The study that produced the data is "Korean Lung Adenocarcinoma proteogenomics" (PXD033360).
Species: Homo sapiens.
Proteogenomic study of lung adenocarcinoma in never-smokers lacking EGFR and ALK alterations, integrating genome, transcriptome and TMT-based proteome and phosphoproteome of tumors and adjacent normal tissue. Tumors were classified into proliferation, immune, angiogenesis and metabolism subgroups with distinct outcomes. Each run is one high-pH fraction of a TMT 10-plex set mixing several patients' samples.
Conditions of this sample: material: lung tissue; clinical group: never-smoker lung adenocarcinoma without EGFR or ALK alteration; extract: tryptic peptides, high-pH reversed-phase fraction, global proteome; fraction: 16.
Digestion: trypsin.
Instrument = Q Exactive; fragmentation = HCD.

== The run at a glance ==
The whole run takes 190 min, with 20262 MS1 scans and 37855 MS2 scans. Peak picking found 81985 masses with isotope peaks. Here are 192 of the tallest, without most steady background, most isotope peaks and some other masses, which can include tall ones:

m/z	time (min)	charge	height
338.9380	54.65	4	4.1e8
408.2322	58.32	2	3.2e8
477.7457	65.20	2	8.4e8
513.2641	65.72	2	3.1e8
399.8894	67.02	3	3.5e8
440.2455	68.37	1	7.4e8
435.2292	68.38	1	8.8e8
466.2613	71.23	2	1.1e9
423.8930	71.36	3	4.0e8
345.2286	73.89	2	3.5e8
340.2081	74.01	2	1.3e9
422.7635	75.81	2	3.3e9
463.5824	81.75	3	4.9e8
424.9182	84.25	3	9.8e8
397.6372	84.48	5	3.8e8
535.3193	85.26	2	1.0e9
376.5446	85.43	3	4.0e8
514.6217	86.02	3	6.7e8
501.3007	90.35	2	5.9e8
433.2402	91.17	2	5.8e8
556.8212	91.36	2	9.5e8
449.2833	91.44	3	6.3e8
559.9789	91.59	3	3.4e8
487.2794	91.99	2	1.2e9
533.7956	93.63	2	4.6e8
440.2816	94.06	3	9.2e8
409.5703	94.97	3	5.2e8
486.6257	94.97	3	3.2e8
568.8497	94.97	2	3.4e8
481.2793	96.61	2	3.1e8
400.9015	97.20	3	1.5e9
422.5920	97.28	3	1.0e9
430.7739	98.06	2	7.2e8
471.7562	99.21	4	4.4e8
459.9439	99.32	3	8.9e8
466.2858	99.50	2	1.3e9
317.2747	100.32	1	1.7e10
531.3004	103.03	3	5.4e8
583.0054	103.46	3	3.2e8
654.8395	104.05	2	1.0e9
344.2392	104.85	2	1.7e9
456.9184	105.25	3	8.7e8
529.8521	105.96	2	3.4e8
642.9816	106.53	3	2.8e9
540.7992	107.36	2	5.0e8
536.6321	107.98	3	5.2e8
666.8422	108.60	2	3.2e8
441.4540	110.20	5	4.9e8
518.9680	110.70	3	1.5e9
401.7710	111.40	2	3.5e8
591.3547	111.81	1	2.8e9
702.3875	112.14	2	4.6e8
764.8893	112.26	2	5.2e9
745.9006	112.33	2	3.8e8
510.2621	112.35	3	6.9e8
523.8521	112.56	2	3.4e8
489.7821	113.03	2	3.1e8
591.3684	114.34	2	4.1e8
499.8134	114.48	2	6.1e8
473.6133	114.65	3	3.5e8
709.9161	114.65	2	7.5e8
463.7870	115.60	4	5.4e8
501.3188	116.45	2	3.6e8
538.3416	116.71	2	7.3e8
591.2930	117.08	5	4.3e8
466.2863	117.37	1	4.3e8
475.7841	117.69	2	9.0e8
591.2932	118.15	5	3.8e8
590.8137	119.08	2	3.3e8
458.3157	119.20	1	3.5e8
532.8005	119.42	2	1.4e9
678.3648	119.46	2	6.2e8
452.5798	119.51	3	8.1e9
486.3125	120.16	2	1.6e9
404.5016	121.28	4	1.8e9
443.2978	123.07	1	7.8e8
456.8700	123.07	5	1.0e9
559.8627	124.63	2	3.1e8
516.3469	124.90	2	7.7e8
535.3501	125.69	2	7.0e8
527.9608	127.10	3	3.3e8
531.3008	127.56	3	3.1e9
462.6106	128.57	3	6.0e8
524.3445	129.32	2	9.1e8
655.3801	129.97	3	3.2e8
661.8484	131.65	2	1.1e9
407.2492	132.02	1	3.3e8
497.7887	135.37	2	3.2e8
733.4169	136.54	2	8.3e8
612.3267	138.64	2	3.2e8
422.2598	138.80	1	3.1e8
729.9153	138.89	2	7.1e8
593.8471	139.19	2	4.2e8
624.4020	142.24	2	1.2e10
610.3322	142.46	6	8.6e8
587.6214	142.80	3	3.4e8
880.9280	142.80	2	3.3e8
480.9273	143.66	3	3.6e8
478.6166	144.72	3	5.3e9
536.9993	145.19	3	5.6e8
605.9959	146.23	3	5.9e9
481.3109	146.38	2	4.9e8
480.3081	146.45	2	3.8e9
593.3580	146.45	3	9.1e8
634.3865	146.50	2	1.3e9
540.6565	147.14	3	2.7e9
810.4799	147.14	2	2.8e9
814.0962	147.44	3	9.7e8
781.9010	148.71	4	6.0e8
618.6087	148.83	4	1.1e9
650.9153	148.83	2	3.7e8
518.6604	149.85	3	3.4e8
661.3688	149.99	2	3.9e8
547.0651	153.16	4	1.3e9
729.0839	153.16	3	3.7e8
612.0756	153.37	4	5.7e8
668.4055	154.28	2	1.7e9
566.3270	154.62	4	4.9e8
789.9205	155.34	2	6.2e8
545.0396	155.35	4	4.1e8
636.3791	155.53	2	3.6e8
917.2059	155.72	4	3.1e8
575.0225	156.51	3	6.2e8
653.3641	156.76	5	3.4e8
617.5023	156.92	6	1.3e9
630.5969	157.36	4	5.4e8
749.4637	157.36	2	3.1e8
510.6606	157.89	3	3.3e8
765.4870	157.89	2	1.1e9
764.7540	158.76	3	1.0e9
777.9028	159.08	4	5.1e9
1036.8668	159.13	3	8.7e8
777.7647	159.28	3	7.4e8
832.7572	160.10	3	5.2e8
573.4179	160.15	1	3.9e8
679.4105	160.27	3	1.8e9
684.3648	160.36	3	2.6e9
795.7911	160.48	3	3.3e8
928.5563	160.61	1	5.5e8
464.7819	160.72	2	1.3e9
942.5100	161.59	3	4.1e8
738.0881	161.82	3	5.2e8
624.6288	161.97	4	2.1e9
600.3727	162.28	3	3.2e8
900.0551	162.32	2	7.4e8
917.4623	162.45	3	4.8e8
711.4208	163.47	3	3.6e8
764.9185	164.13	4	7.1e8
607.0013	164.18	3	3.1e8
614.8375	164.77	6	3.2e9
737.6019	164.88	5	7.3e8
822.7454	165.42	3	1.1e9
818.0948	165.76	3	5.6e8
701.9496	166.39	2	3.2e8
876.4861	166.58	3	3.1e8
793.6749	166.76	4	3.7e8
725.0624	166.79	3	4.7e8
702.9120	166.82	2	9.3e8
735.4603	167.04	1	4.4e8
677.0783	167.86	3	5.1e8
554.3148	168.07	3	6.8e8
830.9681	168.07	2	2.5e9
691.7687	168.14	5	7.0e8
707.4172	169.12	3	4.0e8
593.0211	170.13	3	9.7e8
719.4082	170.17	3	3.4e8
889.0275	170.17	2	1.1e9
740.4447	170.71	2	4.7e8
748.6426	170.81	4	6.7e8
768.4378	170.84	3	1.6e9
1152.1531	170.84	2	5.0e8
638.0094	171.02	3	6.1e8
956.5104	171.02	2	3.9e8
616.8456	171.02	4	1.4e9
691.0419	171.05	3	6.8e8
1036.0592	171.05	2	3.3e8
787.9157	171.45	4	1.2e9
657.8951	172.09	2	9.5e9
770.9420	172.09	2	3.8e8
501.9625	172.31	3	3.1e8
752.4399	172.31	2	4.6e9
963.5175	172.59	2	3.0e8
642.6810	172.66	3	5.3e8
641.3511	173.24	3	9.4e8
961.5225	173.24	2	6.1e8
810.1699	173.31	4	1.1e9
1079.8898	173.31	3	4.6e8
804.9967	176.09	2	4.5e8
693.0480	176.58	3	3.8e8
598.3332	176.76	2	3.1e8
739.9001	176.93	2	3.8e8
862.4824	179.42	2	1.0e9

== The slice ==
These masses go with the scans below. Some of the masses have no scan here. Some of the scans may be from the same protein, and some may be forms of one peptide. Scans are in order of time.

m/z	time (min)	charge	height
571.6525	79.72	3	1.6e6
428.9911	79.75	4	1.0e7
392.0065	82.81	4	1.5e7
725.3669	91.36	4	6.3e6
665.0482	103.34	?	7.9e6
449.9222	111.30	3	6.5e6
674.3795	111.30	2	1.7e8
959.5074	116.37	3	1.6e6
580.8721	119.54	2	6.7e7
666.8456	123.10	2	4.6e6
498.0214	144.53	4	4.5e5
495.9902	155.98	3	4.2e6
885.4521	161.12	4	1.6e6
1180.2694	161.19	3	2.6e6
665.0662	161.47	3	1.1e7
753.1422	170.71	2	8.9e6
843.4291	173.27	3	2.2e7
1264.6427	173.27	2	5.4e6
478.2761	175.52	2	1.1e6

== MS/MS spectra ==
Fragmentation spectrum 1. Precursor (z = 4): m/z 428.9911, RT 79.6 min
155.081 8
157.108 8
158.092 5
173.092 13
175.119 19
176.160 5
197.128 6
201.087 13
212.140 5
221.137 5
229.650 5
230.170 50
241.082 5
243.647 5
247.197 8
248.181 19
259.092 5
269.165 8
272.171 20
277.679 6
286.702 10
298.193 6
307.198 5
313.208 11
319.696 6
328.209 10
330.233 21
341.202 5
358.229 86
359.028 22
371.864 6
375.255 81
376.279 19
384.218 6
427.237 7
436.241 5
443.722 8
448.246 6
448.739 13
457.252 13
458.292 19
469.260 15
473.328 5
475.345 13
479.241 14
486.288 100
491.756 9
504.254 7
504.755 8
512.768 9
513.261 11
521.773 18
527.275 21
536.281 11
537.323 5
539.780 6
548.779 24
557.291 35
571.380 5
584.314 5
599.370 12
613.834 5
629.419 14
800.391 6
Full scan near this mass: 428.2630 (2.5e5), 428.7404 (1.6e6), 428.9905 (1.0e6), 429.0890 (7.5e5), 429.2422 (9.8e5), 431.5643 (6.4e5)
Match: (tmt)-QQLAEEEARRPR isolated at M+1 [high, 99%]
From: Inverted formin-2 (INF2, Q27J81)
Fragment matches:
155.081 8 unassigned
157.108 8 y(1)-H2O
158.092 5 y(1)-NH3
173.092 13 int(AE-CO)
175.119 19 y(1)
176.160 5 unassigned
197.128 6 unassigned
201.087 13 int(AE)
212.140 5 unassigned
221.137 5 unassigned
229.650 5 unassigned
230.170 50 intact tag
241.082 5 int(EE-H2O)
243.647 5 unassigned
247.197 8 unassigned
248.181 19 unassigned
259.092 5 int(EE)
269.165 8 unassigned
272.171 20 y(2)
277.679 6 unassigned
286.702 10 unassigned
298.193 6 unassigned
307.198 5 unassigned
313.208 11 int(RR)
319.696 6 y(5)-NH3++
328.209 10 y(5)++
330.233 21 a(1)
341.202 5 unassigned
358.229 86 b(1)
359.028 22 unassigned
371.864 6 y(9)+++
375.255 81 unassigned
376.279 19 unassigned
384.218 6 y(6)-NH3++
427.237 7 unassigned
436.241 5 unassigned
443.722 8 unassigned
448.246 6 y(7)-H2O++
448.739 13 y(7)-NH3++
457.252 13 y(7)++
458.292 19 a(2)
469.260 15 b(2)-NH3
473.328 5 unassigned
475.345 13 unassigned
479.241 14 unassigned
486.288 100 b(2)
491.756 9 unassigned
504.254 7 unassigned
504.755 8 unassigned
512.768 9 y(8)-H2O++
513.261 11 y(8)-NH3++
521.773 18 y(8)++
527.275 21 unassigned
536.281 11 unassigned
537.323 5 unassigned
539.780 6 unassigned
548.779 24 y(9)-NH3++
557.291 35 y(9)++
571.380 5 a(3)
584.314 5 unassigned
599.370 12 b(3)
613.834 5 y(10)++
629.419 14 unassigned
800.391 6 unassigned

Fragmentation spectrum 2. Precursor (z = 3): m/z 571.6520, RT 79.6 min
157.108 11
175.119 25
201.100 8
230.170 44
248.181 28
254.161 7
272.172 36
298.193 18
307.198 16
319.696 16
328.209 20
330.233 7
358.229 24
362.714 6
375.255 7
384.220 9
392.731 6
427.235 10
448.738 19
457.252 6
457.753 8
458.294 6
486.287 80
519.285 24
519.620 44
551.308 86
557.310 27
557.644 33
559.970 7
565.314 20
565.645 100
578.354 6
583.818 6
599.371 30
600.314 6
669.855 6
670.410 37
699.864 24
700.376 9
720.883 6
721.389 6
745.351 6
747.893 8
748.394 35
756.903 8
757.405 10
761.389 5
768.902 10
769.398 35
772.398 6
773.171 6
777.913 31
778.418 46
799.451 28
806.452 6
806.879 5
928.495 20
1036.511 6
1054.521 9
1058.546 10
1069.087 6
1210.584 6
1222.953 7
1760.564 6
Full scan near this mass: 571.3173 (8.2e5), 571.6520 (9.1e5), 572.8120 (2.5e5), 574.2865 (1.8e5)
Match: (tmt)-QQLAEEEARRPR isolated at M+1 [high, 99%]
From: Inverted formin-2 (INF2, Q27J81)
Fragment matches:
157.108 11 y(1)-H2O
175.119 25 y(1)
201.100 8 unassigned
230.170 44 intact tag
248.181 28 unassigned
254.161 7 y(2)-H2O
272.172 36 y(2)
298.193 18 unassigned
307.198 16 unassigned
319.696 16 y(5)-NH3++
328.209 20 y(5)++
330.233 7 a(1)
358.229 24 b(1)
362.714 6 unassigned
375.255 7 unassigned
384.220 9 y(6)-NH3++
392.731 6 y(6)++
427.235 10 unassigned
448.738 19 y(7)-NH3++
457.252 6 y(7)++
457.753 8 y(7)++ isotope
458.294 6 a(2)
486.287 80 b(2)
519.285 24 unassigned
519.620 44 unassigned
551.308 86 unassigned
557.310 27 unassigned
557.644 33 unassigned
559.970 7 unassigned
565.314 20 precursor-H2O+++
565.645 100 precursor-NH3+++
578.354 6 unassigned
583.818 6 unassigned
599.371 30 b(3)
600.314 6 unassigned
669.855 6 unassigned
670.410 37 b(4)
699.864 24 unassigned
700.376 9 unassigned
720.883 6 unassigned
721.389 6 unassigned
745.351 6 unassigned
747.893 8 unassigned
748.394 35 unassigned
756.903 8 unassigned
757.405 10 unassigned
761.389 5 unassigned
768.902 10 unassigned
769.398 35 unassigned
772.398 6 unassigned
773.171 6 unassigned
777.913 31 unassigned
778.418 46 unassigned
799.451 28 b(5)
806.452 6 unassigned
806.879 5 unassigned
928.495 20 b(6)
1036.511 6 unassigned
1054.521 9 unassigned
1058.546 10 unassigned
1069.087 6 unassigned
1210.584 6 unassigned
1222.953 7 unassigned
1760.564 6 unassigned

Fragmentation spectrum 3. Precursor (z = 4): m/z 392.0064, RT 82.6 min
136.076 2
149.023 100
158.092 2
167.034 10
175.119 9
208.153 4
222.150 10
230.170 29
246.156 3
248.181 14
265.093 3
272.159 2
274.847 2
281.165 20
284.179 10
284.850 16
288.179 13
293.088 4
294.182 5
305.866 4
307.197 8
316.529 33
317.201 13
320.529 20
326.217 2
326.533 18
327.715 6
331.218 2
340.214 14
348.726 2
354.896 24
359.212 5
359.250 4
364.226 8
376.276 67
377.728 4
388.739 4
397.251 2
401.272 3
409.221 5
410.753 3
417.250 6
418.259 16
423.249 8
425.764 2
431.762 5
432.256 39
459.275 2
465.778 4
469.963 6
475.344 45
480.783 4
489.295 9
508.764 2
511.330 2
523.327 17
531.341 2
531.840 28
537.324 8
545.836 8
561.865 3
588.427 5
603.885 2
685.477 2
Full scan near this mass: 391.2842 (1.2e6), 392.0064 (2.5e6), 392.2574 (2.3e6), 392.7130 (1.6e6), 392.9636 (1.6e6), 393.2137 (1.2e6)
Match: (tmt)-GRPRPSPLVK(tmt) [high, 99%]
From: Inverted formin-2 (INF2, Q27J81)
Fragment matches:
136.076 2 unassigned
149.023 100 unassigned
158.092 2 unassigned
167.034 10 unassigned
175.119 9 unassigned
208.153 4 unassigned
222.150 10 b(2)++
230.170 29 intact tag
246.156 3 unassigned
248.181 14 unassigned
265.093 3 unassigned
272.159 2 unassigned
274.847 2 unassigned
281.165 20 unassigned
284.179 10 unassigned
284.850 16 unassigned
288.179 13 unassigned
293.088 4 unassigned
294.182 5 b(6)+++
305.866 4 unassigned
307.197 8 unassigned
316.529 33 unassigned
317.201 13 unassigned
320.529 20 unassigned
326.217 2 unassigned
326.533 18 b(7)+++
327.715 6 unassigned
331.218 2 unassigned
340.214 14 b(4)-NH3++
348.726 2 b(4)++
354.896 24 unassigned
359.212 5 unassigned
359.250 4 y(1)-NH3
364.226 8 b(8)+++
376.276 67 y(1)
377.728 4 unassigned
388.739 4 b(5)-NH3++
397.251 2 b(5)++
401.272 3 unassigned
409.221 5 unassigned
410.753 3 unassigned
417.250 6 unassigned
418.259 16 unassigned
423.249 8 unassigned
425.764 2 unassigned
431.762 5 b(6)-H2O++
432.256 39 b(6)-NH3++
459.275 2 unassigned
465.778 4 unassigned
469.963 6 unassigned
475.344 45 y(2)
480.783 4 b(7)-NH3++
489.295 9 b(7)++
508.764 2 unassigned
511.330 2 unassigned
523.327 17 unassigned
531.341 2 unassigned
531.840 28 unassigned
537.324 8 b(8)-NH3++
545.836 8 b(8)++
561.865 3 y(8)++
588.427 5 y(3)
603.885 2 unassigned
685.477 2 y(4)

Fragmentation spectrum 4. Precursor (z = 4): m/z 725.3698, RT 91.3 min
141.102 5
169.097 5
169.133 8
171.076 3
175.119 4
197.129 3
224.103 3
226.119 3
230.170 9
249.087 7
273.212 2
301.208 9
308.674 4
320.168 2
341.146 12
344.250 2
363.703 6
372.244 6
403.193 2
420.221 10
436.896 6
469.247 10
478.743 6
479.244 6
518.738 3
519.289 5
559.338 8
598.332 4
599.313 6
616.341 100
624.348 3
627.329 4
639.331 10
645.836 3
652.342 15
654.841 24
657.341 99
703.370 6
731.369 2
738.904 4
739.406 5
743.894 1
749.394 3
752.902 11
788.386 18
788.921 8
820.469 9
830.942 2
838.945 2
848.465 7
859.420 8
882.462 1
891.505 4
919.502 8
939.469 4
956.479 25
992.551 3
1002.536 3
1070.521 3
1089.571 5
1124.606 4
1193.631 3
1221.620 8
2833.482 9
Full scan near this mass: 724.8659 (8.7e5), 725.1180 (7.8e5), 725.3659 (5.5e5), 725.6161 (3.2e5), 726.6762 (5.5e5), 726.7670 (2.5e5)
Match: (tmt)-AASM(ox)DPPRATEPVATSNPAGDPVGSTR isolated at M+1 [medium, 70%]; alternatively (tmt)-AASMDPPRATEP(ox)VATSNPAGDPVGSTR isolated at M+1 [very low, 5%]; alternatively (tmt)-AASMDP(ox)PRATEPVATSNPAGDPVGSTR isolated at M+1 [very low, 5%]; alternatively (tmt)-AASMDPP(ox)RATEPVATSNPAGDPVGSTR isolated at M+1 [very low, 5%]
The fragments leave the site open.
From: Inverted formin-2 (INF2, Q27J81)
Fragment matches, assuming the first:
141.102 5 unassigned
169.097 5 unassigned
169.133 8 unassigned
171.076 3 unassigned
175.119 4 y(1)
197.129 3 unassigned
224.103 3 unassigned
226.119 3 int(PAG)
230.170 9 intact tag
249.087 7 unassigned
273.212 2 a(1)
301.208 9 b(1)
308.674 4 y(6)++
320.168 2 unassigned
341.146 12 int(PAGD)
344.250 2 a(2)
363.703 6 unassigned
372.244 6 b(2)
403.193 2 y(4)-NH3
420.221 10 y(4)
436.896 6 unassigned
469.247 10 unassigned
478.743 6 y(10)++
479.244 6 y(10)++ isotope
518.738 3 unassigned
519.289 5 y(5)
559.338 8 unassigned
598.332 4 y(6)-H2O
599.313 6 y(6)-NH3
616.341 100 y(6)
624.348 3 unassigned
627.329 4 unassigned
639.331 10 unassigned
645.836 3 unassigned
652.342 15 int(PPRATE)
654.841 24 unassigned
657.341 99 b(5)-CH4SO
703.370 6 unassigned
731.369 2 y(7)
738.904 4 unassigned
739.406 5 unassigned
743.894 1 unassigned
749.394 3 unassigned
752.902 11 unassigned
788.386 18 y(8)
788.921 8 unassigned
820.469 9 unassigned
830.942 2 unassigned
838.945 2 unassigned
848.465 7 unassigned
859.420 8 y(9)
882.462 1 unassigned
891.505 4 unassigned
919.502 8 unassigned
939.469 4 unassigned
956.479 25 y(10)
992.551 3 unassigned
1002.536 3 unassigned
1070.521 3 y(11)
1089.571 5 unassigned
1124.606 4 unassigned
1193.631 3 unassigned
1221.620 8 unassigned
2833.482 9 unassigned

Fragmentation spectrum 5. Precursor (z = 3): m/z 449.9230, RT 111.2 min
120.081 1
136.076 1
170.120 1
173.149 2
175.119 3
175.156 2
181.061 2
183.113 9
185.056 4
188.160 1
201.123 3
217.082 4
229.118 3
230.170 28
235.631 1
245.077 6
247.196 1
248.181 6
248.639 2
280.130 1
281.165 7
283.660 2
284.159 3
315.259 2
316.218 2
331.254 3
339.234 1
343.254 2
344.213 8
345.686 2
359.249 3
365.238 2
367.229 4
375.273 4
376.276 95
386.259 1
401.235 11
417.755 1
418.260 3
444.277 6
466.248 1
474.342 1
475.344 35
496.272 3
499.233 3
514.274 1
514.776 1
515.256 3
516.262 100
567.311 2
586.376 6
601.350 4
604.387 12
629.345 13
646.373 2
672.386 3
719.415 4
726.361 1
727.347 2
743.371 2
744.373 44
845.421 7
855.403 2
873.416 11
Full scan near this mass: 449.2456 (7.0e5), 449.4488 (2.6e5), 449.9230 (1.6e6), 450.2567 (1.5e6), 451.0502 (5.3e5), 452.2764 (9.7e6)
Match: (tmt)-NGDLDEVK(tmt) [high, 99%]
From: Myotrophin (MTPN, P58546)
Fragment matches:
120.081 1 unassigned
136.076 1 unassigned
170.120 1 unassigned
173.149 2 unassigned
175.119 3 unassigned
175.156 2 unassigned
181.061 2 unassigned
183.113 9 unassigned
185.056 4 unassigned
188.160 1 unassigned
201.123 3 int(DL-CO)
217.082 4 int(DE-CO)
229.118 3 int(DL)
230.170 28 intact tag
235.631 1 unassigned
245.077 6 int(DE)
247.196 1 unassigned
248.181 6 unassigned
248.639 2 unassigned
280.130 1 unassigned
281.165 7 unassigned
283.660 2 unassigned
284.159 3 unassigned
315.259 2 unassigned
316.218 2 a(1)
331.254 3 unassigned
339.234 1 unassigned
343.254 2 unassigned
344.213 8 b(1)
345.686 2 unassigned
359.249 3 y(1)-NH3
365.238 2 unassigned
367.229 4 unassigned
375.273 4 unassigned
376.276 95 y(1)
386.259 1 unassigned
401.235 11 b(2)
417.755 1 unassigned
418.260 3 unassigned
444.277 6 unassigned
466.248 1 unassigned
474.342 1 unassigned
475.344 35 y(2)
496.272 3 unassigned
499.233 3 b(3)-NH3
514.274 1 unassigned
514.776 1 unassigned
515.256 3 unassigned
516.262 100 b(3)
567.311 2 unassigned
586.376 6 y(3)-H2O
601.350 4 a(4)
604.387 12 y(3)
629.345 13 b(4)
646.373 2 unassigned
672.386 3 unassigned
719.415 4 y(4)
726.361 1 b(5)-H2O
727.347 2 b(5)-NH3
743.371 2 unassigned
744.373 44 b(5)
845.421 7 a(6)
855.403 2 b(6)-H2O
873.416 11 b(6)

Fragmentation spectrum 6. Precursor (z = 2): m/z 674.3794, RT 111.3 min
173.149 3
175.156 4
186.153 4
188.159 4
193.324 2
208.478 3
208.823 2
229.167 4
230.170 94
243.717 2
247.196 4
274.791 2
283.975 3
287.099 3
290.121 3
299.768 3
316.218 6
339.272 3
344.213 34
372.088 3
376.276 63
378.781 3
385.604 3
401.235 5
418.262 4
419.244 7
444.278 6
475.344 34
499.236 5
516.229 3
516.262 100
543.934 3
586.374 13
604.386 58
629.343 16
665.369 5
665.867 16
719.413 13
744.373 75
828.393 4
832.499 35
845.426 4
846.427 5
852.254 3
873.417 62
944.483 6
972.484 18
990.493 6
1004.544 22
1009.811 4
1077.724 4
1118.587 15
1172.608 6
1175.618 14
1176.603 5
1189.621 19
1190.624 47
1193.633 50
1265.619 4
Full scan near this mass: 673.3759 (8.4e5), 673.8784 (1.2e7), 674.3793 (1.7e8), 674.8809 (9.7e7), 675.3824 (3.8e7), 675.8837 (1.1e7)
The same neutral mass as scan 5, at another charge and at about the same time. The peaks in common include that scan's b(3), b(4), b(5), b(6), y(1), y(2), y(3) and y(4).
Match: (tmt)-NGDLDEVK(tmt) [high, 99%]
From: Myotrophin (MTPN, P58546)
Fragment matches:
173.149 3 unassigned
175.156 4 unassigned
186.153 4 unassigned
188.159 4 unassigned
193.324 2 unassigned
208.478 3 unassigned
208.823 2 unassigned
229.167 4 unassigned
230.170 94 intact tag
243.717 2 unassigned
247.196 4 unassigned
274.791 2 unassigned
283.975 3 unassigned
287.099 3 unassigned
290.121 3 unassigned
299.768 3 unassigned
316.218 6 a(1)
339.272 3 unassigned
344.213 34 b(1)
372.088 3 unassigned
376.276 63 y(1)
378.781 3 unassigned
385.604 3 unassigned
401.235 5 b(2)
418.262 4 unassigned
419.244 7 unassigned
444.278 6 unassigned
475.344 34 y(2)
499.236 5 b(3)-NH3
516.229 3 unassigned
516.262 100 b(3)
543.934 3 unassigned
586.374 13 y(3)-H2O
604.386 58 y(3)
629.343 16 b(4)
665.369 5 precursor-H2O++
665.867 16 precursor-NH3++
719.413 13 y(4)
744.373 75 b(5)
828.393 4 unassigned
832.499 35 y(5)
845.426 4 unassigned
846.427 5 unassigned
852.254 3 unassigned
873.417 62 b(6)
944.483 6 a(7)
972.484 18 b(7)
990.493 6 unassigned
1004.544 22 y(7)
1009.811 4 unassigned
1077.724 4 unassigned
1118.587 15 unassigned
1172.608 6 unassigned
1175.618 14 unassigned
1176.603 5 unassigned
1189.621 19 unassigned
1190.624 47 unassigned
1193.633 50 unassigned
1265.619 4 unassigned

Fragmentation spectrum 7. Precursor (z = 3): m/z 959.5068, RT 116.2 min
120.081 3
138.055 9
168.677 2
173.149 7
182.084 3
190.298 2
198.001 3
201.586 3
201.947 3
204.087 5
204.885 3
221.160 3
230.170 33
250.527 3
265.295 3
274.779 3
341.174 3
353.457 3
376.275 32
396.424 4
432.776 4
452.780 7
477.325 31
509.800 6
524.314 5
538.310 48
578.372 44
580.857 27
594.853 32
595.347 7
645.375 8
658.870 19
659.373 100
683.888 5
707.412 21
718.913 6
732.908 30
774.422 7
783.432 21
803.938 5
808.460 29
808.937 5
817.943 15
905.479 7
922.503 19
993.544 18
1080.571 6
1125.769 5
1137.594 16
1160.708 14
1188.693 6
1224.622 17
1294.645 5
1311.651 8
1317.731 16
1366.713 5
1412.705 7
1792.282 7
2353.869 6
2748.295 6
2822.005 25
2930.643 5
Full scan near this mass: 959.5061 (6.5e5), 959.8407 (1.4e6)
Match: (tmt)-TK(tmt)SENGLEFTSSGSANTETTK(tmt) [high, 99%]
From: Non-selective voltage-gated ion channel VDAC1 (VDAC1, P21796)
Fragment matches:
120.081 3 immonium F
138.055 9 unassigned
168.677 2 unassigned
173.149 7 unassigned
182.084 3 unassigned
190.298 2 unassigned
198.001 3 unassigned
201.586 3 unassigned
201.947 3 unassigned
204.087 5 unassigned
204.885 3 unassigned
221.160 3 unassigned
230.170 33 intact tag
250.527 3 unassigned
265.295 3 unassigned
274.779 3 unassigned
341.174 3 unassigned
353.457 3 unassigned
376.275 32 y(1)
396.424 4 unassigned
432.776 4 unassigned
452.780 7 b(4)++
477.325 31 y(2)
509.800 6 b(5)++
524.314 5 unassigned
538.310 48 b(6)++
578.372 44 y(3)
580.857 27 unassigned
594.853 32 b(7)++
595.347 7 unassigned
645.375 8 unassigned
658.870 19 unassigned
659.373 100 b(8)++
683.888 5 unassigned
707.412 21 y(4)
718.913 6 unassigned
732.908 30 b(9)++
774.422 7 b(10)-H2O++
783.432 21 b(10)++
803.938 5 unassigned
808.460 29 y(5)
808.937 5 unassigned
817.943 15 b(11)-H2O++
905.479 7 y(6)-NH3
922.503 19 y(6)
993.544 18 y(7)
1080.571 6 y(8)
1125.769 5 unassigned
1137.594 16 y(9)
1160.708 14 a(7)
1188.693 6 b(7)
1224.622 17 y(10)
1294.645 5 unassigned
1311.651 8 y(11)
1317.731 16 b(8)
1366.713 5 unassigned
1412.705 7 y(12)
1792.282 7 unassigned
2353.869 6 unassigned
2748.295 6 unassigned
2822.005 25 unassigned
2930.643 5 unassigned

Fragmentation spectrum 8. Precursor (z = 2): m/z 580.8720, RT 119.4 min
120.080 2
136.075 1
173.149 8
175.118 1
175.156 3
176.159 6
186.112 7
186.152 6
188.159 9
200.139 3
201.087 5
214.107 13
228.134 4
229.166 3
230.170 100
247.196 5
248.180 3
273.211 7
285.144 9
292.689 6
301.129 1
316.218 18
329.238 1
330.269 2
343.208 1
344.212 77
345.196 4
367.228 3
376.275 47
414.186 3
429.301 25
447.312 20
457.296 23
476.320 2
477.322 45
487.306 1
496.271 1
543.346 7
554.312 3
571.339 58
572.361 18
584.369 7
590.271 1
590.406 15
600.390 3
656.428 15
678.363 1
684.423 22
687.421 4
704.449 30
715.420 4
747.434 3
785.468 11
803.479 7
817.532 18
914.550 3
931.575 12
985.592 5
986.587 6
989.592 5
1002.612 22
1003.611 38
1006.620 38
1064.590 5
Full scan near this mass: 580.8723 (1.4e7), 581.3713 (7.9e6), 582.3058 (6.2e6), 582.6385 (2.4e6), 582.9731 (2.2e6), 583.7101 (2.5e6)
Match: (tmt)-NLGSIAK(tmt) [very low, 35%]; alternatively (tmt)-NLSLGAK(tmt) [very low, 10%]
More than one sequence is compatible with the scan.
Fragment matches, assuming the first:
120.080 2 unassigned
136.075 1 unassigned
173.149 8 unassigned
175.118 1 unassigned
175.156 3 unassigned
176.159 6 unassigned
186.112 7 unassigned
186.152 6 unassigned
188.159 9 unassigned
200.139 3 unassigned
201.087 5 unassigned
214.107 13 unassigned
228.134 4 unassigned
229.166 3 unassigned
230.170 100 intact tag
247.196 5 unassigned
248.180 3 unassigned
273.211 7 unassigned
285.144 9 unassigned
292.689 6 unassigned
301.129 1 unassigned
316.218 18 a(1)
329.238 1 unassigned
330.269 2 unassigned
343.208 1 unassigned
344.212 77 b(1)
345.196 4 unassigned
367.228 3 unassigned
376.275 47 y(1)
414.186 3 unassigned
429.301 25 a(2)
447.312 20 y(2)
457.296 23 b(2)
476.320 2 unassigned
477.322 45 unassigned
487.306 1 unassigned
496.271 1 unassigned
543.346 7 unassigned
554.312 3 unassigned
571.339 58 unassigned
572.361 18 precursor-NH3++
584.369 7 unassigned
590.271 1 unassigned
590.406 15 unassigned
600.390 3 unassigned
656.428 15 unassigned
678.363 1 unassigned
684.423 22 unassigned
687.421 4 y(5)-NH3
704.449 30 y(5)
715.420 4 unassigned
747.434 3 unassigned
785.468 11 b(6)
803.479 7 unassigned
817.532 18 y(6)
914.550 3 unassigned
931.575 12 unassigned
985.592 5 unassigned
986.587 6 unassigned
989.592 5 unassigned
1002.612 22 unassigned
1003.611 38 unassigned
1006.620 38 unassigned
1064.590 5 unassigned

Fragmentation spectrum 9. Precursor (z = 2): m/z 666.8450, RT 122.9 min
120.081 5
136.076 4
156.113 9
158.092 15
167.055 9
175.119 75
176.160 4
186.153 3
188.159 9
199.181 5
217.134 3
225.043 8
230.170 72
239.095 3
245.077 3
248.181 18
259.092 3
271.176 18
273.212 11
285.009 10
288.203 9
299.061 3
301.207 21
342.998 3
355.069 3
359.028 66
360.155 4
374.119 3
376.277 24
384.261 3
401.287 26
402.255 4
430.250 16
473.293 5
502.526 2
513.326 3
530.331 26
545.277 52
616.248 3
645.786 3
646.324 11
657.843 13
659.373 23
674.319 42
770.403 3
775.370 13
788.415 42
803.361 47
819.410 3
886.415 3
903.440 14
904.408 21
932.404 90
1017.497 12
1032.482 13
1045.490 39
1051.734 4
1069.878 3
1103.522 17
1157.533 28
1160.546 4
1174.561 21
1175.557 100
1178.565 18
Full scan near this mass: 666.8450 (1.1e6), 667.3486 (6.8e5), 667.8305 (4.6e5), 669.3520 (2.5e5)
Match: (tmt)-AEDEEELLR [high, 99%]
From: Inverted formin-2 (INF2, Q27J81)
Fragment matches:
120.081 5 unassigned
136.076 4 unassigned
156.113 9 unassigned
158.092 15 y(1)-NH3
167.055 9 unassigned
175.119 75 y(1)
176.160 4 unassigned
186.153 3 unassigned
188.159 9 unassigned
199.181 5 unassigned
217.134 3 unassigned
225.043 8 unassigned
230.170 72 intact tag
239.095 3 unassigned
245.077 3 int(ED)
248.181 18 unassigned
259.092 3 int(EE)
271.176 18 y(2)-NH3
273.212 11 a(1)
285.009 10 unassigned
288.203 9 y(2)
299.061 3 unassigned
301.207 21 b(1)
342.998 3 unassigned
355.069 3 unassigned
359.028 66 unassigned
360.155 4 unassigned
374.119 3 int(EDE)
376.277 24 unassigned
384.261 3 y(3)-NH3
401.287 26 y(3)
402.255 4 a(2)
430.250 16 b(2)
473.293 5 unassigned
502.526 2 unassigned
513.326 3 unassigned
530.331 26 y(4)
545.277 52 b(3)
616.248 3 unassigned
645.786 3 unassigned
646.324 11 a(4)
657.843 13 precursor-H2O++
659.373 23 y(5)
674.319 42 b(4)
770.403 3 y(6)-H2O
775.370 13 a(5)
788.415 42 y(6)
803.361 47 b(5)
819.410 3 unassigned
886.415 3 y(7)-NH3
903.440 14 y(7)
904.408 21 a(6)
932.404 90 b(6)
1017.497 12 a(7)
1032.482 13 y(8)
1045.490 39 b(7)
1051.734 4 unassigned
1069.878 3 unassigned
1103.522 17 unassigned
1157.533 28 unassigned
1160.546 4 unassigned
1174.561 21 unassigned
1175.557 100 unassigned
1178.565 18 unassigned

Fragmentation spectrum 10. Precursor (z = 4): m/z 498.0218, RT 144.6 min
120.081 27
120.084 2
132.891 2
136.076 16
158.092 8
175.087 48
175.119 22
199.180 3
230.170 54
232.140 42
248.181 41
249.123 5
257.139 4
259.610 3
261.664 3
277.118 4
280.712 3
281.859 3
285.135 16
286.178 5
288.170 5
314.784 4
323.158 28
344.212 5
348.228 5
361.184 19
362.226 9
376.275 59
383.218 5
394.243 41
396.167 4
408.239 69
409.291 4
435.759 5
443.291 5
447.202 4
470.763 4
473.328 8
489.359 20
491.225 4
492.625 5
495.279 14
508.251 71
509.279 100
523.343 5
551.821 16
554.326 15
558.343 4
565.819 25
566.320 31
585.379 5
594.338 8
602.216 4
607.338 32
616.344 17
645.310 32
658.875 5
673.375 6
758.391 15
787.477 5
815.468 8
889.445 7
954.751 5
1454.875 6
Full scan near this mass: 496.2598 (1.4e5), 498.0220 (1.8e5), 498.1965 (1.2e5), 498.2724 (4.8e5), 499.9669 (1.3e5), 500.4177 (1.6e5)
Match: (tmt)-RGQPFW(ox)LTLHFEGR [fairly high, 90%]
From: Protein-glutamine gamma-glutamyltransferase 2 (TGM2, P21980)
Fragment matches:
120.081 27 immonium F
120.084 2 unassigned
132.891 2 unassigned
136.076 16 unassigned
158.092 8 y(1)-NH3
175.087 48 unassigned
175.119 22 y(1)
199.180 3 unassigned
230.170 54 intact tag
232.140 42 y(2)
248.181 41 unassigned
249.123 5 int(FE-CO)
257.139 4 int(HF-CO)
259.610 3 unassigned
261.664 3 unassigned
277.118 4 int(FE)
280.712 3 unassigned
281.859 3 unassigned
285.135 16 int(HF)
286.178 5 b(3)++
288.170 5 unassigned
314.784 4 unassigned
323.158 28 y(5)++
344.212 5 unassigned
348.228 5 unassigned
361.184 19 y(3)
362.226 9 unassigned
376.275 59 unassigned
383.218 5 unassigned
394.243 41 unassigned
396.167 4 unassigned
408.239 69 b(5)++
409.291 4 unassigned
435.759 5 unassigned
443.291 5 b(2)
447.202 4 int(PFW(ox))
470.763 4 unassigned
473.328 8 unassigned
489.359 20 unassigned
491.225 4 y(4)-NH3
492.625 5 unassigned
495.279 14 unassigned
508.251 71 y(4)
509.279 100 b(6)++
523.343 5 unassigned
551.821 16 unassigned
554.326 15 b(3)-NH3
558.343 4 unassigned
565.819 25 b(7)++
566.320 31 b(7)++ isotope
585.379 5 unassigned
594.338 8 unassigned
602.216 4 unassigned
607.338 32 b(8)-H2O++
616.344 17 b(8)++
645.310 32 y(5)
658.875 5 unassigned
673.375 6 unassigned
758.391 15 y(6)
787.477 5 a(5)
815.468 8 b(5)
889.445 7 unassigned
954.751 5 unassigned
1454.875 6 unassigned

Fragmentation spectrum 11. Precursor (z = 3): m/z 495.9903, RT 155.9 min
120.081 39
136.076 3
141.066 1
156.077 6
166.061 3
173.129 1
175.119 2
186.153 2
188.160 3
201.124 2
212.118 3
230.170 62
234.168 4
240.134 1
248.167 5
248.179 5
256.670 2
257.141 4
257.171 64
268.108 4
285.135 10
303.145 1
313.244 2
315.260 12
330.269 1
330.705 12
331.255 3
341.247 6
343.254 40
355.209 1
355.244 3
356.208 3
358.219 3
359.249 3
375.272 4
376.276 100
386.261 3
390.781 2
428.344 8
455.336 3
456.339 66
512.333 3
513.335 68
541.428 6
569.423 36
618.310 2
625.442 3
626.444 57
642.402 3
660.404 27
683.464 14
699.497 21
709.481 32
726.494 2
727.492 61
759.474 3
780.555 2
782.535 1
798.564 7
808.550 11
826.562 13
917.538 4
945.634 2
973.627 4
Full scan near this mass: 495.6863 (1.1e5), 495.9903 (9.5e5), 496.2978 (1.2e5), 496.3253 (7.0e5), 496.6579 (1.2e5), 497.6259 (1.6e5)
Match: (tmt)-LLIGTVFHK(tmt) [low, 50%]; alternatively (tmt)-ILIGTVFHK(tmt) [low, 50%]
The sequence fits with Ile and with Leu.
From: Serum paraoxonase/arylesterase 1 (PON1, P27169) (or a close relative)
Fragment matches, assuming the first:
120.081 39 immonium F
136.076 3 unassigned
141.066 1 unassigned
156.077 6 unassigned
166.061 3 unassigned
173.129 1 int(TV-CO)
175.119 2 unassigned
186.153 2 unassigned
188.160 3 unassigned
201.124 2 int(TV)
212.118 3 unassigned
230.170 62 intact tag
234.168 4 unassigned
240.134 1 unassigned
248.167 5 unassigned
248.179 5 unassigned
256.670 2 unassigned
257.141 4 int(FH-CO)
257.171 64 y(2)++
268.108 4 unassigned
285.135 10 int(FH)
303.145 1 unassigned
313.244 2 unassigned
315.260 12 a(1)
330.269 1 unassigned
330.705 12 y(3)++
331.255 3 unassigned
341.247 6 unassigned
343.254 40 b(1)
355.209 1 unassigned
355.244 3 unassigned
356.208 3 unassigned
358.219 3 unassigned
359.249 3 y(1)-NH3
375.272 4 unassigned
376.276 100 y(1)
386.261 3 unassigned
390.781 2 unassigned
428.344 8 a(2)
455.336 3 unassigned
456.339 66 b(2)
512.333 3 unassigned
513.335 68 y(2)
541.428 6 a(3)
569.423 36 b(3)
618.310 2 unassigned
625.442 3 unassigned
626.444 57 b(4)
642.402 3 unassigned
660.404 27 y(3)
683.464 14 unassigned
699.497 21 a(5)
709.481 32 b(5)-H2O
726.494 2 unassigned
727.492 61 b(5)
759.474 3 y(4)
780.555 2 unassigned
782.535 1 unassigned
798.564 7 a(6)
808.550 11 b(6)-H2O
826.562 13 b(6)
917.538 4 y(6)
945.634 2 a(7)
973.627 4 b(7)

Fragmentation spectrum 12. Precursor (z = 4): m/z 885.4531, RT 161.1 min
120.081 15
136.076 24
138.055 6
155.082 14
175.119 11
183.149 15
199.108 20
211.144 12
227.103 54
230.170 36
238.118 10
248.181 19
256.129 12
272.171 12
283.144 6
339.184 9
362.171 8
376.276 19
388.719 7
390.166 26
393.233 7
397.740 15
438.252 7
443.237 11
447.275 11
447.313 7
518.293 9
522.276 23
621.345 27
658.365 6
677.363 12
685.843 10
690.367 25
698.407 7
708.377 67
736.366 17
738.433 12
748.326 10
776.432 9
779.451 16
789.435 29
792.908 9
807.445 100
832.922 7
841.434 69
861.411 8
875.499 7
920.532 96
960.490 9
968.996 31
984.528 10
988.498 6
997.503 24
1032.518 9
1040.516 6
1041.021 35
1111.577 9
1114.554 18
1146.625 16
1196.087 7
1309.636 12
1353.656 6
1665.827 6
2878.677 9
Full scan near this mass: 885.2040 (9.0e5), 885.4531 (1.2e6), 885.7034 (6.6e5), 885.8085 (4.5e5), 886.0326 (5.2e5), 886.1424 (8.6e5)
Match: (tmt)-YEVSVIPEYFSGPGTPLTGNAATEEVRGNPR isolated at M+2 [high, 99%]
From: Collagen alpha-1(XII) chain (COL12A1, Q99715)
Fragment matches:
120.081 15 immonium F
136.076 24 immonium Y
138.055 6 unassigned
155.082 14 int(GP)
175.119 11 y(1)
183.149 15 int(IP-CO)
199.108 20 int(TP)
211.144 12 int(IP)
227.103 54 int(PE)
230.170 36 intact tag
238.118 10 int(PGT-H2O)
248.181 19 unassigned
256.129 12 int(PGT)
272.171 12 y(2)
283.144 6 unassigned
339.184 9 unassigned
362.171 8 unassigned
376.276 19 unassigned
388.719 7 unassigned
390.166 26 int(PEY)
393.233 7 b(1)
397.740 15 unassigned
438.252 7 unassigned
443.237 11 y(4)
447.275 11 unassigned
447.313 7 unassigned
518.293 9 unassigned
522.276 23 b(2)
621.345 27 b(3)
658.365 6 unassigned
677.363 12 unassigned
685.843 10 y(13)++
690.367 25 b(4)-H2O
698.407 7 y(6)
708.377 67 b(4)
736.366 17 y(14)++
738.433 12 unassigned
748.326 10 unassigned
776.432 9 unassigned
779.451 16 a(5)
789.435 29 b(5)-H2O
792.908 9 y(15)++
807.445 100 b(5)
832.922 7 y(16)-NH3++
841.434 69 y(16)++
861.411 8 unassigned
875.499 7 unassigned
920.532 96 b(6)
960.490 9 y(19)-NH3++
968.996 31 y(19)++
984.528 10 unassigned
988.498 6 y(20)-H2O++
997.503 24 y(20)++
1032.518 9 y(21)-NH3++
1040.516 6 y(9)-NH3
1041.021 35 y(21)++
1111.577 9 unassigned
1114.554 18 y(22)++
1146.625 16 b(8)
1196.087 7 y(23)++
1309.636 12 unassigned
1353.656 6 y(13)-NH3
1665.827 6 unassigned
2878.677 9 unassigned

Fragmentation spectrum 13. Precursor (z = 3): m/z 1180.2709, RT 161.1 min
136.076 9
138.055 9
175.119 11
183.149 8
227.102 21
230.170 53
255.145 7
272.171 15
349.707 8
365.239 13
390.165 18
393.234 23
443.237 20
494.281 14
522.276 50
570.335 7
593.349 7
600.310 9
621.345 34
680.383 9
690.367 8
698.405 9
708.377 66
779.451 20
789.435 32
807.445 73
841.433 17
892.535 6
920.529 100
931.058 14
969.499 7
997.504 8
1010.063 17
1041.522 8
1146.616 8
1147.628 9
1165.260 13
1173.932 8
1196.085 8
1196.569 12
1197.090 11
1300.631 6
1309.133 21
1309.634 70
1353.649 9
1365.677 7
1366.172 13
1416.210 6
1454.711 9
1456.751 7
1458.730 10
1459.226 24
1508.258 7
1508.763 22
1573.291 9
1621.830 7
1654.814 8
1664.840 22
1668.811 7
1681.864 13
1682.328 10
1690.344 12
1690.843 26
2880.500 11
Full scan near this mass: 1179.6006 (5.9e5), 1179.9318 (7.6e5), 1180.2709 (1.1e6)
Match: (tmt)-YEVSVIPEYFSGPGTPLTGNAATEEVRGNPR isolated at M+2 [high, 99%]
From: Collagen alpha-1(XII) chain (COL12A1, Q99715)
Fragment matches:
136.076 9 immonium Y
138.055 9 unassigned
175.119 11 y(1)
183.149 8 unassigned
227.102 21 int(PE)
230.170 53 intact tag
255.145 7 y(2)-NH3
272.171 15 y(2)
349.707 8 y(6)++
365.239 13 a(1)
390.165 18 int(PEY)
393.234 23 b(1)
443.237 20 y(4)
494.281 14 a(2)
522.276 50 b(2)
570.335 7 unassigned
593.349 7 a(3)
600.310 9 y(11)++
621.345 34 b(3)
680.383 9 a(4)
690.367 8 b(4)-H2O
698.405 9 y(6)
708.377 66 b(4)
779.451 20 a(5)
789.435 32 b(5)-H2O
807.445 73 b(5)
841.433 17 y(16)++
892.535 6 a(6)
920.529 100 b(6)
931.058 14 unassigned
969.499 7 unassigned
997.504 8 y(20)++
1010.063 17 unassigned
1041.522 8 unassigned
1146.616 8 b(8)
1147.628 9 b(8) isotope
1165.260 13 unassigned
1173.932 8 precursor-NH3+++
1196.085 8 y(23)++
1196.569 12 unassigned
1197.090 11 unassigned
1300.631 6 y(25)-NH3++
1309.133 21 y(25)++
1309.634 70 y(25)++ isotope
1353.649 9 y(13)-NH3
1365.677 7 y(26)++
1366.172 13 y(26)++ isotope
1416.210 6 unassigned
1454.711 9 y(14)-NH3
1456.751 7 b(10)
1458.730 10 y(28)++
1459.226 24 y(28)++ isotope
1508.258 7 y(29)++
1508.763 22 y(29)++ isotope
1573.291 9 unassigned
1621.830 7 unassigned
1654.814 8 unassigned
1664.840 22 y(16)-NH3
1668.811 7 unassigned
1681.864 13 y(16)
1682.328 10 unassigned
1690.344 12 unassigned
1690.843 26 unassigned
2880.500 11 unassigned

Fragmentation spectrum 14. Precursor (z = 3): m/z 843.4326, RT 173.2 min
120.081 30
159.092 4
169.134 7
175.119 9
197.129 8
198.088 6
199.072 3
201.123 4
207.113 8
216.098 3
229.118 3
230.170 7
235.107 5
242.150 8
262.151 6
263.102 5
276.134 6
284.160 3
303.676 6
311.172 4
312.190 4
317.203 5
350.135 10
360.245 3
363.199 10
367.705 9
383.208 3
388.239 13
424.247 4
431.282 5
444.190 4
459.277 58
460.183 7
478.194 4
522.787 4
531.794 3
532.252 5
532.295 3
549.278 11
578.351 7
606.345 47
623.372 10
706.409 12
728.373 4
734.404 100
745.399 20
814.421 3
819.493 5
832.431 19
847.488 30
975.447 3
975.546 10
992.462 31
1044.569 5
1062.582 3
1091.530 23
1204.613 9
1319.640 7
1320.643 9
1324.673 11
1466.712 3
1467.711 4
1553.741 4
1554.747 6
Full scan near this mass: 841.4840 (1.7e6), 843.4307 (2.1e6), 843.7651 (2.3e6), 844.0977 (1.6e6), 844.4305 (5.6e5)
Match: (tmt)-SAAFQIQSFDIVC(cam)SPVWTSR [high, 99%]
From: Collagen alpha-1(XII) chain (COL12A1, Q99715)
Fragment matches:
120.081 30 immonium F
159.092 4 immonium W
169.134 7 int(PV-CO)
175.119 9 y(1)
197.129 8 int(PV)
198.088 6 int(QS-H2O)
199.072 3 unassigned
201.123 4 int(DI-CO)
207.113 8 int(SF-CO)
216.098 3 int(QS)
229.118 3 int(DI)
230.170 7 intact tag
235.107 5 int(SF)
242.150 8 int(QI)
262.151 6 y(2)
263.102 5 int(FD)
276.134 6 int(FQ)
284.160 3 int(SPV)
303.676 6 unassigned
311.172 4 unassigned
312.190 4 unassigned
317.203 5 b(1)
350.135 10 int(SFD)
360.245 3 a(2)
363.199 10 y(3)
367.705 9 unassigned
383.208 3 int(PVW)
388.239 13 b(2)
424.247 4 unassigned
431.282 5 a(3)
444.190 4 int(VC(cam)SP)
459.277 58 b(3)
460.183 7 unassigned
478.194 4 int(QSFD)
522.787 4 unassigned
531.794 3 unassigned
532.252 5 y(4)-NH3
532.295 3 unassigned
549.278 11 y(4)
578.351 7 a(4)
606.345 47 b(4)
623.372 10 unassigned
706.409 12 a(5)
728.373 4 y(6)-NH3
734.404 100 b(5)
745.399 20 y(6)
814.421 3 y(7)-H2O
819.493 5 a(6)
832.431 19 y(7)
847.488 30 b(6)
975.447 3 unassigned
975.546 10 b(7)
992.462 31 y(8)
1044.569 5 b(8)-H2O
1062.582 3 b(8)
1091.530 23 y(9)
1204.613 9 y(10)
1319.640 7 y(11)
1320.643 9 y(11) isotope
1324.673 11 b(10)
1466.712 3 y(12)
1467.711 4 y(12) isotope
1553.741 4 y(13)
1554.747 6 y(13) isotope

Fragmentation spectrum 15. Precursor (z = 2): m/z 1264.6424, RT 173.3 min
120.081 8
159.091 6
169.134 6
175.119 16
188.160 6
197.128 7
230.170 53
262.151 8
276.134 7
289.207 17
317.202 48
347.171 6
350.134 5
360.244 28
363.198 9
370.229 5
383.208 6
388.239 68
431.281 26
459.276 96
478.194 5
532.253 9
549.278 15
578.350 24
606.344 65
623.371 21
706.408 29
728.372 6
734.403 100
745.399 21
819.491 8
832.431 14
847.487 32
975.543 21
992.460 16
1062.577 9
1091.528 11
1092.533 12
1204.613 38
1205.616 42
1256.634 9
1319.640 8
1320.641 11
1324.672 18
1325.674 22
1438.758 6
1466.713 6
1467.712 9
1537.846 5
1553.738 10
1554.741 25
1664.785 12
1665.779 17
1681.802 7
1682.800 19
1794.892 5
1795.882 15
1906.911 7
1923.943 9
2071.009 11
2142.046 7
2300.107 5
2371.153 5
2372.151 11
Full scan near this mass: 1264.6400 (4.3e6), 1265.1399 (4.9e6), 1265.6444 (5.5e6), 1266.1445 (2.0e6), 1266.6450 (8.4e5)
Same neutral mass as scan 14, at another charge and at about the same time. Shared peaks include scan 14's y(6), y(7), y(8), y(9), y(10), y(11), y(12) and y(13).
Match: (tmt)-SAAFQIQSFDIVC(cam)SPVWTSR [high, 99%]
From: Collagen alpha-1(XII) chain (COL12A1, Q99715)
Fragment matches:
120.081 8 immonium F
159.091 6 immonium W
169.134 6 int(PV-CO)
175.119 16 y(1)
188.160 6 unassigned
197.128 7 int(PV)
230.170 53 intact tag
262.151 8 y(2)
276.134 7 int(FQ)
289.207 17 a(1)
317.202 48 b(1)
347.171 6 int(AFQ)
350.134 5 int(SFD)
360.244 28 a(2)
363.198 9 y(3)
370.229 5 b(2)-H2O
383.208 6 int(PVW)
388.239 68 b(2)
431.281 26 a(3)
459.276 96 b(3)
478.194 5 int(QSFD)
532.253 9 y(4)-NH3
549.278 15 y(4)
578.350 24 a(4)
606.344 65 b(4)
623.371 21 unassigned
706.408 29 a(5)
728.372 6 y(6)-NH3
734.403 100 b(5)
745.399 21 y(6)
819.491 8 a(6)
832.431 14 y(7)
847.487 32 b(6)
975.543 21 b(7)
992.460 16 y(8)
1062.577 9 b(8)
1091.528 11 y(9)
1092.533 12 y(9) isotope
1204.613 38 y(10)
1205.616 42 y(10) isotope
1256.634 9 unassigned
1319.640 8 y(11)
1320.641 11 y(11) isotope
1324.672 18 b(10)
1325.674 22 b(10) isotope
1438.758 6 unassigned
1466.713 6 y(12)
1467.712 9 y(12) isotope
1537.846 5 unassigned
1553.738 10 y(13)
1554.741 25 unassigned
1664.785 12 y(14)-NH3
1665.779 17 y(14)-NH3 isotope
1681.802 7 y(14)
1682.800 19 unassigned
1794.892 5 y(15)
1795.882 15 unassigned
1906.911 7 unassigned
1923.943 9 unassigned
2071.009 11 unassigned
2142.046 7 unassigned
2300.107 5 unassigned
2371.153 5 unassigned
2372.151 11 unassigned

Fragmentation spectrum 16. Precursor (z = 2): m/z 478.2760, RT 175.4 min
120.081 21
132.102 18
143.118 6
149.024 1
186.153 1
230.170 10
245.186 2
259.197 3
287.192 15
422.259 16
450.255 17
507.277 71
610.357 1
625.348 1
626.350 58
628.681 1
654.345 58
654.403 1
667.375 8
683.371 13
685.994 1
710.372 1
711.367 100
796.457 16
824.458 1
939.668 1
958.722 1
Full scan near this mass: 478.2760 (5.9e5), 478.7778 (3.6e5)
Match: (tmt)-GYGFGLI [high, 99%]
From: Non-selective voltage-gated ion channel VDAC1 (VDAC1, P21796)
Fragment matches:
120.081 21 immonium F
132.102 18 y(1)
143.118 6 unassigned
149.024 1 unassigned
186.153 1 unassigned
230.170 10 intact tag
245.186 2 y(2)
259.197 3 a(1)
287.192 15 b(1)
422.259 16 a(2)
450.255 17 b(2)
507.277 71 b(3)
610.357 1 unassigned
625.348 1 unassigned
626.350 58 a(4)
628.681 1 unassigned
654.345 58 b(4)
654.403 1 unassigned
667.375 8 unassigned
683.371 13 a(5)
685.994 1 unassigned
710.372 1 unassigned
711.367 100 b(5)
796.457 16 a(6)
824.458 1 b(6)
939.668 1 unassigned
958.722 1 unassigned

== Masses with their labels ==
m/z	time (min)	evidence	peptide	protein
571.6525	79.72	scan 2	(tmt)-QQLAEEEARRPR isolated at M+1	INF2
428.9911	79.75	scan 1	(tmt)-QQLAEEEARRPR isolated at M+1	INF2
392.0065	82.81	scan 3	(tmt)-GRPRPSPLVK(tmt)	INF2
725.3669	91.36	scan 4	(tmt)-AASM(ox)DPPRATEPVATSNPAGDPVGSTR isolated at M+1 (site uncertain)	INF2
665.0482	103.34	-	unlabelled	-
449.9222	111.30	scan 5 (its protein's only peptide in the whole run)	(tmt)-NGDLDEVK(tmt)	MTPN (rests on one peptide)
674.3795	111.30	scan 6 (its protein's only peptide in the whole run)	(tmt)-NGDLDEVK(tmt)	MTPN (rests on one peptide)
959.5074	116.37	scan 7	(tmt)-TK(tmt)SENGLEFTSSGSANTETTK(tmt)	VDAC1
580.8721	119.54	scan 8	(tmt)-NLGSIAK(tmt) (only a guess)	-
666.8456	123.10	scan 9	(tmt)-AEDEEELLR	INF2
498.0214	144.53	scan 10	(tmt)-RGQPFW(ox)LTLHFEGR	TGM2
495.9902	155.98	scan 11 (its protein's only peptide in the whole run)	(tmt)-LLIGTVFHK(tmt) (I or L uncertain)	PON1 (or a close relative) (rests on one peptide)
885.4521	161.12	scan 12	(tmt)-YEVSVIPEYFSGPGTPLTGNAATEEVRGNPR isolated at M+2	COL12A1
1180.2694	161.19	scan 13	(tmt)-YEVSVIPEYFSGPGTPLTGNAATEEVRGNPR isolated at M+2	COL12A1
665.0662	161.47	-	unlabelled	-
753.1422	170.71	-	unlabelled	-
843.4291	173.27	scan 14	(tmt)-SAAFQIQSFDIVC(cam)SPVWTSR	COL12A1
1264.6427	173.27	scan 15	(tmt)-SAAFQIQSFDIVC(cam)SPVWTSR	COL12A1
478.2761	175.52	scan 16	(tmt)-GYGFGLI	VDAC1

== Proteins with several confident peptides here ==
- Scans 1, 2, 3, 4 and 9: 4 peptides of Inverted formin-2 (INF2, Q27J81). These scans cover residues 253-261, 346-355, 942-953 and 1002-1028 of its 1249 residues.
- Scans 7 and 16: 2 peptides of Non-selective voltage-gated ion channel VDAC1 (VDAC1, P21796). These scans cover residues 21-27 and 33-53 of its 283 residues.
- Scans 12, 13, 14 and 15: 2 peptides of Collagen alpha-1(XII) chain (COL12A1, Q99715). These scans cover residues 788-818 and 2698-2717 of its 3063 residues.